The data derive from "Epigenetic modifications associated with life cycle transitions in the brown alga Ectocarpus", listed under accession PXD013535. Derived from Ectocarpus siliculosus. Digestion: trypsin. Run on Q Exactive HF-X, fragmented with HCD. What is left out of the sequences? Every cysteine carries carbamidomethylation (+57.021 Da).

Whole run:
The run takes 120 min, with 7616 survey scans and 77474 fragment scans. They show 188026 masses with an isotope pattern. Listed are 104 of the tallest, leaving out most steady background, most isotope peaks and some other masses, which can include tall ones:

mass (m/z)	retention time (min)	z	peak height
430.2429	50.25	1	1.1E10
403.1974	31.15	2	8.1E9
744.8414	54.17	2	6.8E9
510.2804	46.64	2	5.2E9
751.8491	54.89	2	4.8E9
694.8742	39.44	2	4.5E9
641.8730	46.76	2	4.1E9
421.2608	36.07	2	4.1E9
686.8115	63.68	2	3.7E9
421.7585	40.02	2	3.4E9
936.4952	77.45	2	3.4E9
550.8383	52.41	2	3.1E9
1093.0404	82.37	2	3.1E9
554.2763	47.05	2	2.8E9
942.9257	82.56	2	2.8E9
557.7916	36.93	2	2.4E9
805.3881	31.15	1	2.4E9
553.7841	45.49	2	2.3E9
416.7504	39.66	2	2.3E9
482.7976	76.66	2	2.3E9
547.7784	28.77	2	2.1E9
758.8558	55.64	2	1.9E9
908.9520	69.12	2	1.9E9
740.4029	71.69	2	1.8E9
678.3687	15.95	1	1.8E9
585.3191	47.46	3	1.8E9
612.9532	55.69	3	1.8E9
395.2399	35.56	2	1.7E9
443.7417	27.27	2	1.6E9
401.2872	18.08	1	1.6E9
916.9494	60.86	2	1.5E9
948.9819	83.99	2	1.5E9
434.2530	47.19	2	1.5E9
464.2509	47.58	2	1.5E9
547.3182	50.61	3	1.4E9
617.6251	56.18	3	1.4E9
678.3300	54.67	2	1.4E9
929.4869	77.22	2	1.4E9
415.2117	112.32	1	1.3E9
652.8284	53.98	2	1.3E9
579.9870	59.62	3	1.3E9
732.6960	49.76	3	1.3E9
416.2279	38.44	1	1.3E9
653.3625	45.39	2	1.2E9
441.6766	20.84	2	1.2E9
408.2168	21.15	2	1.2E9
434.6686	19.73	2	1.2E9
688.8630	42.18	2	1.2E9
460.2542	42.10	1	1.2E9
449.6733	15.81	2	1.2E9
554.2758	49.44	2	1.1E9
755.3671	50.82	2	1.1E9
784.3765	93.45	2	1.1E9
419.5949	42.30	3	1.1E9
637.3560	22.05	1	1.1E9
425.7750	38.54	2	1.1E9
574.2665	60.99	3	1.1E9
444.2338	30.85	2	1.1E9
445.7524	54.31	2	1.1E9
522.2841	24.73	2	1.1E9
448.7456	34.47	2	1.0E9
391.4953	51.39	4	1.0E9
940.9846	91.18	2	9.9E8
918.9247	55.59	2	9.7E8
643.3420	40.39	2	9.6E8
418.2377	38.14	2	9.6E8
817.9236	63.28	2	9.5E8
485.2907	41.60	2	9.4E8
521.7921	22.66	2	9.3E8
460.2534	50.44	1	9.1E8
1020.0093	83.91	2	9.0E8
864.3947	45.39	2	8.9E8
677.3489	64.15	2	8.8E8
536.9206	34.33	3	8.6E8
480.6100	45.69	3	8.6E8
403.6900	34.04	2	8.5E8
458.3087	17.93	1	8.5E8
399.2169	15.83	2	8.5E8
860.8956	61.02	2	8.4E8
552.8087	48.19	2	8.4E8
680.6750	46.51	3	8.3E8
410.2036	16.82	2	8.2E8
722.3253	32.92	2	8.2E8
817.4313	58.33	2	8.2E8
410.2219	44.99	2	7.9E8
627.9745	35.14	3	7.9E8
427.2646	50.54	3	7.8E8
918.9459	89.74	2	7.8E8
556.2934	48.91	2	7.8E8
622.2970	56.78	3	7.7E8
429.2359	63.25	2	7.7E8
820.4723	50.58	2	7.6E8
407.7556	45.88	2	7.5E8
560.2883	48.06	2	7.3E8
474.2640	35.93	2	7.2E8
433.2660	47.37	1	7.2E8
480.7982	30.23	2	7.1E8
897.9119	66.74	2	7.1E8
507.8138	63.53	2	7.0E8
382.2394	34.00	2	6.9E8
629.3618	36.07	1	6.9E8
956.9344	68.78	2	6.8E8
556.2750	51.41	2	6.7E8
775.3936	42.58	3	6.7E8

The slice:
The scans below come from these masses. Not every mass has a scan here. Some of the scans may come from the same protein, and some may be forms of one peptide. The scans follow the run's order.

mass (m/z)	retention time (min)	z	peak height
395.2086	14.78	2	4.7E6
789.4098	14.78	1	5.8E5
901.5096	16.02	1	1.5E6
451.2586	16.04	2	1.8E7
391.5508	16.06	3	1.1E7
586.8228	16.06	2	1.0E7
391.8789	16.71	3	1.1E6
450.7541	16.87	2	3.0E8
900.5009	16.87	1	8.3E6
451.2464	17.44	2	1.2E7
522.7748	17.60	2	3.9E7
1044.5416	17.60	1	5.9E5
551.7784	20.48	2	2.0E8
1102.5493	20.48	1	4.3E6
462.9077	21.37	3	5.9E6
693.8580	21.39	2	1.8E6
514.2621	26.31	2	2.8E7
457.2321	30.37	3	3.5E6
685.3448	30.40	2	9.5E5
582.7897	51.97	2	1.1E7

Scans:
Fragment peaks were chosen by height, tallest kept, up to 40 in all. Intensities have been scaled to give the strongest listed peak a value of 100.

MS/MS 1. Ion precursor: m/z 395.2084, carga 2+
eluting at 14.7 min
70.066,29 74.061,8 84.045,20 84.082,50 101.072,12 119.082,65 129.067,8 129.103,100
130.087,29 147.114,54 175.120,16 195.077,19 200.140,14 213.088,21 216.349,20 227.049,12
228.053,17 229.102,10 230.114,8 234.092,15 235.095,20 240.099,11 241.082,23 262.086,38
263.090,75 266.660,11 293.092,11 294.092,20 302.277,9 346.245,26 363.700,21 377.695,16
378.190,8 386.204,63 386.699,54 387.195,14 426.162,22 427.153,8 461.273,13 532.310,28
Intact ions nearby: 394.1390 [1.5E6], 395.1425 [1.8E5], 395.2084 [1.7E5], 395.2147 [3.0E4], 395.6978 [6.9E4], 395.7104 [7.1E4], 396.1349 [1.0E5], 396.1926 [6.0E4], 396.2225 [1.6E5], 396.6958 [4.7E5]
Rank 1: QEADAKK [probable]
Protein: Uncharacterized protein (Esi_0220_0024, D8LIM9)
Fragment assignments:
m/z 84.045: imm. E-H2O
m/z 84.082: imm. K-NH3
m/z 101.072: a1
m/z 129.103: y1-H2O
m/z 130.087: y1-NH3
m/z 147.114: y1
m/z 230.114: a2
m/z 240.099: b2-H2O
m/z 241.082: b2-NH3
m/z 266.660: y5 2+
m/z 346.245: y3
m/z 386.204: precursor-H2O 2+
m/z 386.699: precursor-NH3 2+
m/z 426.162: b4-H2O
m/z 461.273: y4
m/z 532.310: y5

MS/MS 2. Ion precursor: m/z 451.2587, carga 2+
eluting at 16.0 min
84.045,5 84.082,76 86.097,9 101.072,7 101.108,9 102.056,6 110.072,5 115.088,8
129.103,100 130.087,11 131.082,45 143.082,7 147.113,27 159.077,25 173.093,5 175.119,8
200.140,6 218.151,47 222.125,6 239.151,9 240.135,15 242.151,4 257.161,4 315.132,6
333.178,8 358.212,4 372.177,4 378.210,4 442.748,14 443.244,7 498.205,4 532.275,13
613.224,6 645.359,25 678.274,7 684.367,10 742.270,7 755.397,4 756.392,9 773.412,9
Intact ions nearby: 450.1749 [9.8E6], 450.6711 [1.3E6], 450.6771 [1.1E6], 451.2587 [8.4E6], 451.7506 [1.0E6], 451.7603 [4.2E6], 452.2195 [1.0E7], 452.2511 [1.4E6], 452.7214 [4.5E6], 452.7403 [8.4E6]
Rank 1: KQLAQDAK [confident]
Protein: Uncharacterized protein (Esi_0220_0024, D8LIM9)
Fragment assignments:
m/z 84.045: imm. Q-NH3
m/z 84.082: imm. K-NH3
m/z 86.097: imm. L/I
m/z 101.072: imm. Q
m/z 101.108: a1
m/z 129.103: y1-H2O
m/z 130.087: y1-NH3
m/z 147.113: y1
m/z 200.140: y2-H2O
m/z 218.151: y2
m/z 239.151: b2-H2O
m/z 240.135: b2-NH3
m/z 257.161: b2
m/z 315.132: internal-AQD
m/z 333.178: y3
m/z 378.210: b7 2+
m/z 442.748: precursor-NH3 2+
m/z 532.275: y5
m/z 645.359: y6
m/z 684.367: b6
m/z 756.392: y7-NH3
m/z 773.412: y7

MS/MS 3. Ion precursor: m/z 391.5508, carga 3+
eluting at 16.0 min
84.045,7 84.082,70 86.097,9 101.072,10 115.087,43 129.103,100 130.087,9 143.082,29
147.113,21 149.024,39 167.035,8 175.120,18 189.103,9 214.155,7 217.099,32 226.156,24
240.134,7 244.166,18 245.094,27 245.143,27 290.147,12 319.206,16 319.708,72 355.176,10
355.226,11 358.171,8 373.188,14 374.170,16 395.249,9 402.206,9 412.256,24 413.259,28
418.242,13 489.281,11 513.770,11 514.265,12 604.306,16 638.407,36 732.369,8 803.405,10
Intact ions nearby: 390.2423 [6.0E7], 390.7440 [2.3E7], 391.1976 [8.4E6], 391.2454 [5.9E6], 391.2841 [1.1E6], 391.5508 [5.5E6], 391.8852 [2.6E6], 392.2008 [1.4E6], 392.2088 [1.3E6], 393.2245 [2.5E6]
Compared with scan 2, this peptide measures about 271.13 Da heavier. Moved by the same mass: that scan's y1 to 418.242 (y3 here), y2 to 489.281 (y4 here), y3 to 604.306 (y5 here), y5 to 803.405 (y7 here).
Rank 1: KQLAQDAKDR [confident]
Protein: Uncharacterized protein (Esi_0220_0024, D8LIM9)
Fragment assignments:
m/z 84.045: imm. Q-NH3
m/z 84.082: imm. K-NH3
m/z 86.097: imm. L/I
m/z 101.072: imm. Q
m/z 175.120: y1
m/z 240.134: b2-NH3
m/z 245.143: y4 2+
m/z 290.147: y2
m/z 358.171: y6-NH3 2+
m/z 402.206: y7 2+
m/z 418.242: y3
m/z 489.281: y4
m/z 513.770: y9-H2O 2+
m/z 514.265: y9-NH3 2+
m/z 604.306: y5
m/z 732.369: y6
m/z 803.405: y7

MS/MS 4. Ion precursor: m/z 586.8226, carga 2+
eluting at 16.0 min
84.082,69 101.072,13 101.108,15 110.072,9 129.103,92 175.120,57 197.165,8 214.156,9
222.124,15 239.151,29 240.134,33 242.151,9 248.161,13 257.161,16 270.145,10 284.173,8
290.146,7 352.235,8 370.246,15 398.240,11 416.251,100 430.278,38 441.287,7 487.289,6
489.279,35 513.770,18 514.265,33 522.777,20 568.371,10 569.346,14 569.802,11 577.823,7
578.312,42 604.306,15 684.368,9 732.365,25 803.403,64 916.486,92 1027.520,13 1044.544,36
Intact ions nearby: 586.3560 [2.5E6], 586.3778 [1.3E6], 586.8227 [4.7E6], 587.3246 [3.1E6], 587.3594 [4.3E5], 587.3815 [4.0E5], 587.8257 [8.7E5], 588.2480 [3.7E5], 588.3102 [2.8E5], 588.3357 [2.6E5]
Same neutral mass as scan 3, in a different charge state and at about the same time. Recurring here: scan 3's y1, y2, y4, y5, y6 and y7.
Rank 1: KQLAQDAKDR [confident]
Protein: Uncharacterized protein (Esi_0220_0024, D8LIM9)
Fragment assignments:
m/z 84.082: imm. K-NH3
m/z 101.072: imm. Q
m/z 101.108: a1
m/z 175.120: y1
m/z 214.156: internal-QL-CO
m/z 239.151: b2-H2O
m/z 240.134: b2-NH3
m/z 242.151: internal-QL
m/z 257.161: b2
m/z 290.146: y2
m/z 352.235: b3-H2O
m/z 370.246: b3
m/z 441.287: b4
m/z 489.279: y4
m/z 513.770: y9-H2O 2+
m/z 514.265: y9-NH3 2+
m/z 522.777: y9 2+
m/z 569.346: b5
m/z 577.823: precursor-H2O 2+
m/z 578.312: precursor-NH3 2+
m/z 604.306: y5
m/z 684.368: b6
m/z 732.365: y6
m/z 803.403: y7
m/z 916.486: y8
m/z 1027.520: y9-NH3
m/z 1044.544: y9

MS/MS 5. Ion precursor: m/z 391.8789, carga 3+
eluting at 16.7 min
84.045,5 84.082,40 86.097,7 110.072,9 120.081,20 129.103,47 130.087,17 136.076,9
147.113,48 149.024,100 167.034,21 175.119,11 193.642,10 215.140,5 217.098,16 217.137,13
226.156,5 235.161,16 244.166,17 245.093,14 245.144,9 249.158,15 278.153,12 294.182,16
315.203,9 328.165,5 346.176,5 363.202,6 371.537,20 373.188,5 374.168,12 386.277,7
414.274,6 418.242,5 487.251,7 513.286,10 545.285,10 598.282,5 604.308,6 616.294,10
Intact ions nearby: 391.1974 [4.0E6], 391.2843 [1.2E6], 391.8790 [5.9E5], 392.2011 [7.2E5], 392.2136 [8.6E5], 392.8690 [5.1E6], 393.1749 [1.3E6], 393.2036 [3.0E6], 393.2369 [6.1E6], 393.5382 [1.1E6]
Rank 1: not identified

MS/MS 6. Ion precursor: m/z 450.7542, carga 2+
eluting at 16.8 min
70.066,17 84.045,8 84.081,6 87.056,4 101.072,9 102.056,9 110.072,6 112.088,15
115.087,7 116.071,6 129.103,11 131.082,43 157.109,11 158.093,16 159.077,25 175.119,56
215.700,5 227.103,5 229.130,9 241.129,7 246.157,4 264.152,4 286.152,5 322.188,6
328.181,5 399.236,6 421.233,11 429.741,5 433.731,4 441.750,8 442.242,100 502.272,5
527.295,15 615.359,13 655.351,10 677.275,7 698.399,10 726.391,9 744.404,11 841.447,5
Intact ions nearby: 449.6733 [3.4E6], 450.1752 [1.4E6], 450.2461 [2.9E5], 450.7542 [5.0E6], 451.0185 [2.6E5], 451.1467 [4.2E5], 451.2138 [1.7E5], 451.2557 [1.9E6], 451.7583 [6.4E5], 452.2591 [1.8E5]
Rank 1: RELQQAR [confident]
Protein: Uncharacterized protein (Esi_0220_0024, D8LIM9)
Fragment assignments:
m/z 84.045: imm. E-H2O
m/z 101.072: imm. Q
m/z 102.056: imm. E
m/z 112.088: imm. R-NH3
m/z 157.109: y1-H2O
m/z 158.093: y1-NH3
m/z 175.119: y1
m/z 229.130: y2-NH3
m/z 246.157: y2
m/z 264.152: b4 2+
m/z 286.152: b2
m/z 328.181: b5 2+
m/z 399.236: b3
m/z 441.750: precursor-H2O 2+
m/z 442.242: precursor-NH3 2+
m/z 502.272: y4
m/z 527.295: b4
m/z 615.359: y5
m/z 655.351: b5
m/z 698.399: a6
m/z 726.391: b6
m/z 744.404: y6

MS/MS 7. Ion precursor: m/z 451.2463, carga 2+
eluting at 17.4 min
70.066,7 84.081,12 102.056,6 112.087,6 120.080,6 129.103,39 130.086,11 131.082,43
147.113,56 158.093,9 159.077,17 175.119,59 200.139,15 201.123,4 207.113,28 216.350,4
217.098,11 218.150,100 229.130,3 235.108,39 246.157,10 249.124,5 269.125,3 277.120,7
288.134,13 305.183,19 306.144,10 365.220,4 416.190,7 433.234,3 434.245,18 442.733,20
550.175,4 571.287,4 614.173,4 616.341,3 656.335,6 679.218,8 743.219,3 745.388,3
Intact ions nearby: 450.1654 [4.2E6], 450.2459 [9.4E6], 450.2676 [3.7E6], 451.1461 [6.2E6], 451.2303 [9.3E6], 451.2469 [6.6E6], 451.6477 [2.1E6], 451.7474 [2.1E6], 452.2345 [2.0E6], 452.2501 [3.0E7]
Relative to scan 6, this peptide measures about 0.98 Da heavier. The peaks in common include that scan's y1 and y2. Shifted by that mass: scan 6's b5 to 656.335, y5 to 616.341, y6 to 745.388.
Rank 1: RELQQ(deam)AR [likely]; else RELQ(deam)QAR [unlikely]
The site of the modification is ambiguous.
Protein: Uncharacterized protein (Esi_0220_0024, D8LIM9)
Fragment assignments, assuming the first:
m/z 102.056: imm. E
m/z 112.087: imm. R-NH3
m/z 158.093: y1-NH3
m/z 175.119: y1
m/z 229.130: y2-NH3
m/z 246.157: y2
m/z 269.125: b2-NH3
m/z 442.733: precursor-NH3 2+
m/z 616.341: y5
m/z 656.335: b5
m/z 745.388: y6

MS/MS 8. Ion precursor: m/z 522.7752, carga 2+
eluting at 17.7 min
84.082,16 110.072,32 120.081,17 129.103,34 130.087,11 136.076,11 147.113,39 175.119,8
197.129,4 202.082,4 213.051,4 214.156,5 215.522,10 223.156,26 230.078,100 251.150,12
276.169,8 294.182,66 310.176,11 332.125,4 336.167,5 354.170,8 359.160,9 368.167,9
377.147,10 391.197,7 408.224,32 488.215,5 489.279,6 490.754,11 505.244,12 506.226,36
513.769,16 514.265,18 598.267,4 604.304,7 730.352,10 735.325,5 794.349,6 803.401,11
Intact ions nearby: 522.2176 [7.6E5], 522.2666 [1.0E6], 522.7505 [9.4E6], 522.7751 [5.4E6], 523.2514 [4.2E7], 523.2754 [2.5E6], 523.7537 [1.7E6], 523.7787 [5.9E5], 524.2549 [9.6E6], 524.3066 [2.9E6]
Relative to scan 3, the neutral mass is about 128.09 Da lighter. The peaks in common include that scan's y1, y4, y5 and y7.
Rank 1: QLAQDAKDR [probable]
Protein: Uncharacterized protein (Esi_0220_0024, D8LIM9)
Fragment assignments:
m/z 84.082: imm. K-NH3
m/z 175.119: y1
m/z 214.156: a2
m/z 489.279: y4
m/z 513.769: precursor-H2O 2+
m/z 514.265: precursor-NH3 2+
m/z 604.304: y5
m/z 803.401: y7

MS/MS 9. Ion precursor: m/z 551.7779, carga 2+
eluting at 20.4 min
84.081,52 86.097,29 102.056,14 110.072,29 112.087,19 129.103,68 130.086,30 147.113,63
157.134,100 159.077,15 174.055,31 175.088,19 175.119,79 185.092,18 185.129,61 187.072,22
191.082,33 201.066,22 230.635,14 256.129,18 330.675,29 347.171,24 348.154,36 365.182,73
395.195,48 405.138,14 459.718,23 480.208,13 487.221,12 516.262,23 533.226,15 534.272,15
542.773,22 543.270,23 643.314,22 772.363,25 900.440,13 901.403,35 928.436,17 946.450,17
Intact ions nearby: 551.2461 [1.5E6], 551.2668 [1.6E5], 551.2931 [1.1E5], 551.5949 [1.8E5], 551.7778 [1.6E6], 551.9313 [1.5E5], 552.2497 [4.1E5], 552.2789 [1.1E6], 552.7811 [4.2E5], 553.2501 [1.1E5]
Rank 1: ALEEAERER [confident]
Protein: Uncharacterized protein (Esi_0220_0024, D8LIM9)
Fragment assignments:
m/z 86.097: imm. L/I
m/z 102.056: imm. E
m/z 112.087: imm. R-NH3
m/z 157.134: a2
m/z 175.119: y1
m/z 185.129: b2
m/z 330.675: y5 2+
m/z 395.195: y6 2+
m/z 459.718: y7 2+
m/z 516.262: y8 2+
m/z 542.773: precursor-H2O 2+
m/z 543.270: precursor-NH3 2+
m/z 643.314: y5-NH3
m/z 772.363: y6-NH3
m/z 900.440: a8
m/z 901.403: y7-NH3
m/z 928.436: b8

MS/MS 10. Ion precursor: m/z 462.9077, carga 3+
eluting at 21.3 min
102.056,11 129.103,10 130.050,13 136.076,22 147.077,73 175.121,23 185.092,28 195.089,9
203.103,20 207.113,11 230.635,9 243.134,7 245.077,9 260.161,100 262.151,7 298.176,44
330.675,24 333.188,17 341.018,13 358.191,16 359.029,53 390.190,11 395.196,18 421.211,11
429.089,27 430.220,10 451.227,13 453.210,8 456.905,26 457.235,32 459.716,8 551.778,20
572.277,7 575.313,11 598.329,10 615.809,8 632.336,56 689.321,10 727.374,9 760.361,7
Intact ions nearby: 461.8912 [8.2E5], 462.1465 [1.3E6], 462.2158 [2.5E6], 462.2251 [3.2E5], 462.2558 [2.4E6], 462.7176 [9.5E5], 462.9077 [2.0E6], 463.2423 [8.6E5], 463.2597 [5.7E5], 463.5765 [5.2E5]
Compared with scan 9, this peptide measures about 284.16 Da heavier. Shared peaks include scan 9's y1, y5 2+, y6 2+ and y7 2+.
Rank 1: QRALEEAERER [confident]
Protein: Uncharacterized protein (Esi_0220_0024, D8LIM9)
Fragment assignments:
m/z 102.056: imm. E
m/z 175.121: y1
m/z 230.635: y3 2+
m/z 330.675: y5 2+
m/z 395.196: y6 2+
m/z 456.905: precursor-H2O 3+
m/z 457.235: precursor-NH3 3+
m/z 459.716: y7 2+
m/z 551.778: y9 2+
m/z 572.277: y4-NH3
m/z 598.329: b5
m/z 727.374: b6

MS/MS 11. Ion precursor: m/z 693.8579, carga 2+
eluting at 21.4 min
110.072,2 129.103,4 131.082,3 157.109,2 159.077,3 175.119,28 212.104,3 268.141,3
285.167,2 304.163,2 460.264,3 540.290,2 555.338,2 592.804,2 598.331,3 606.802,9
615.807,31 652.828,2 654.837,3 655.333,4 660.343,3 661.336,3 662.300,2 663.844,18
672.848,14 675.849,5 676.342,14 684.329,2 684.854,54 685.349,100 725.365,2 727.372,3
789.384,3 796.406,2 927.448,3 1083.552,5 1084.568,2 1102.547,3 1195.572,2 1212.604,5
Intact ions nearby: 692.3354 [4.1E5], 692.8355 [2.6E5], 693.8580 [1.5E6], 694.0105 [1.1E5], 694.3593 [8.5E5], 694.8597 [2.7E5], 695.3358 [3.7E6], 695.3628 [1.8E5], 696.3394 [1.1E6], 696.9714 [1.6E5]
Same neutral mass as scan 10, in a different charge state and at about the same time. The peaks in common include scan 10's b5, b6 and y1.
Rank 1: QRALEEAERER [confident]
Protein: Uncharacterized protein (Esi_0220_0024, D8LIM9)
Fragment assignments:
m/z 157.109: y1-H2O
m/z 175.119: y1
m/z 268.141: b2-NH3
m/z 285.167: b2
m/z 304.163: y2
m/z 460.264: y3
m/z 598.331: b5
m/z 606.802: b10 2+
m/z 660.343: y5
m/z 684.854: precursor-H2O 2+
m/z 685.349: precursor-NH3 2+
m/z 727.372: b6
m/z 789.384: y6
m/z 927.448: b8
m/z 1083.552: b9
m/z 1102.547: y9
m/z 1195.572: b10-NH3
m/z 1212.604: b10

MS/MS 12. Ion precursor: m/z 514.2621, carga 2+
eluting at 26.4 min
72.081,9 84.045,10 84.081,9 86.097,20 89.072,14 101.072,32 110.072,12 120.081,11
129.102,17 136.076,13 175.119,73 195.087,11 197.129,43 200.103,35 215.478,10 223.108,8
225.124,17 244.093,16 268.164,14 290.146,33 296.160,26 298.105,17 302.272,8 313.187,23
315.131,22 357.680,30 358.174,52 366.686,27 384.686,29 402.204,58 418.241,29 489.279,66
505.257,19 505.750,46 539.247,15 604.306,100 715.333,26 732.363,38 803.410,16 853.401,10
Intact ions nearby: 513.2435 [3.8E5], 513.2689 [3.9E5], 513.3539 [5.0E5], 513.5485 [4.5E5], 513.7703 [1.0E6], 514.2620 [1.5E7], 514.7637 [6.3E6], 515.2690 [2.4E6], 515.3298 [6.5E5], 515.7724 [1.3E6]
Compared with scan 8, this peptide measures about 17.03 Da lighter. Recurring here: that scan's y1, y4 and y5.
Rank 1: (pyro)-QLAQDAKDR [confident]
Protein: Uncharacterized protein (Esi_0220_0024, D8LIM9)
Fragment assignments:
m/z 84.045: a1
m/z 84.081: imm. K-NH3
m/z 86.097: imm. L/I
m/z 101.072: imm. Q
m/z 175.119: y1
m/z 197.129: a2
m/z 200.103: internal-AQ
m/z 225.124: b2
m/z 244.093: internal-QD
m/z 268.164: a3
m/z 290.146: y2
m/z 296.160: b3
m/z 313.187: internal-LAQ
m/z 315.131: internal-AQD
m/z 357.680: y6-H2O 2+
m/z 358.174: y6-NH3 2+
m/z 366.686: y6 2+
m/z 402.204: y7 2+
m/z 418.241: y3
m/z 489.279: y4
m/z 505.257: precursor-H2O 2+
m/z 505.750: precursor-NH3 2+
m/z 539.247: b5
m/z 604.306: y5
m/z 715.333: y6-NH3
m/z 732.363: y6
m/z 853.401: b8

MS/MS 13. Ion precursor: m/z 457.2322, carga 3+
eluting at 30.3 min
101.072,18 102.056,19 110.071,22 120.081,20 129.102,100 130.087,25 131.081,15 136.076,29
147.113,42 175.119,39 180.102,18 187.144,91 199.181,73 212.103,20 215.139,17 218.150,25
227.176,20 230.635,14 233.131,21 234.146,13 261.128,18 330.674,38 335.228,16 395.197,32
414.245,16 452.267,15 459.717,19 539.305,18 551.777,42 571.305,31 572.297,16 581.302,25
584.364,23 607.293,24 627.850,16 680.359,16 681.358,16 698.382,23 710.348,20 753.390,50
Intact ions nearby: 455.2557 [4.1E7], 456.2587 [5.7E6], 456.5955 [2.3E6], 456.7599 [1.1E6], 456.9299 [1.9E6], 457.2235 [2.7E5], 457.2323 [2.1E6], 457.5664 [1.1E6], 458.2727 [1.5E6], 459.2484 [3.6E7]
Relative to scan 11, the neutral mass is about 17.03 Da lighter. The peaks in common include that scan's y1. Shifted by that mass: scan 11's b5 to 581.302, b6 to 710.348.
Rank 1: (pyro)-QRALEEAERER [confident]
Protein: Uncharacterized protein (Esi_0220_0024, D8LIM9)
Fragment assignments:
m/z 101.072: imm. Q
m/z 102.056: imm. E
m/z 175.119: y1
m/z 230.635: y3 2+
m/z 330.674: y5 2+
m/z 395.197: y6 2+
m/z 452.267: b4
m/z 459.717: y7 2+
m/z 551.777: y9 2+
m/z 581.302: b5
m/z 710.348: b6

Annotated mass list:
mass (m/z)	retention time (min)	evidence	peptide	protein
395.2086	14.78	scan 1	QEADAKK	Uncharacterized protein (D8LIM9)
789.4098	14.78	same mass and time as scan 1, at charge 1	QEADAKK	Uncharacterized protein (D8LIM9)
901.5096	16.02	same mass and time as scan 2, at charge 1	KQLAQDAK	Uncharacterized protein (D8LIM9)
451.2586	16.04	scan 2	KQLAQDAK	Uncharacterized protein (D8LIM9)
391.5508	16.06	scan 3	KQLAQDAKDR	Uncharacterized protein (D8LIM9)
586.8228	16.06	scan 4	KQLAQDAKDR	Uncharacterized protein (D8LIM9)
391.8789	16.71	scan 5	unknown	-
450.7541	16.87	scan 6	RELQQAR	Uncharacterized protein (D8LIM9)
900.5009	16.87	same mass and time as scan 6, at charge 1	RELQQAR	Uncharacterized protein (D8LIM9)
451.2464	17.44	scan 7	RELQQ(deam)AR (site uncertain)	Uncharacterized protein (D8LIM9)
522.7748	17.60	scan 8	QLAQDAKDR	Uncharacterized protein (D8LIM9)
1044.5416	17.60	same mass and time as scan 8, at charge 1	QLAQDAKDR	Uncharacterized protein (D8LIM9)
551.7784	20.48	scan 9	ALEEAERER	Uncharacterized protein (D8LIM9)
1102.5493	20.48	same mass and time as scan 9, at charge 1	ALEEAERER	Uncharacterized protein (D8LIM9)
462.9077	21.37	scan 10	QRALEEAERER	Uncharacterized protein (D8LIM9)
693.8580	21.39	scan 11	QRALEEAERER	Uncharacterized protein (D8LIM9)
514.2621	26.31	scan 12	(pyro)-QLAQDAKDR	Uncharacterized protein (D8LIM9)
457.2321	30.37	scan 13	(pyro)-QRALEEAERER	Uncharacterized protein (D8LIM9)
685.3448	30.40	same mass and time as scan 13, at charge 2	(pyro)-QRALEEAERER	Uncharacterized protein (D8LIM9)
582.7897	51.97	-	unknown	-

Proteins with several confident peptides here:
- Scans 1, 2, 3, 4, 6, 7, 8, 9, 10, 11, 12 and 13: 7 peptides of Uncharacterized protein (Esi_0220_0024, D8LIM9). These scans cover residues 118-134, 143-149 and 211-221 of its 241 residues.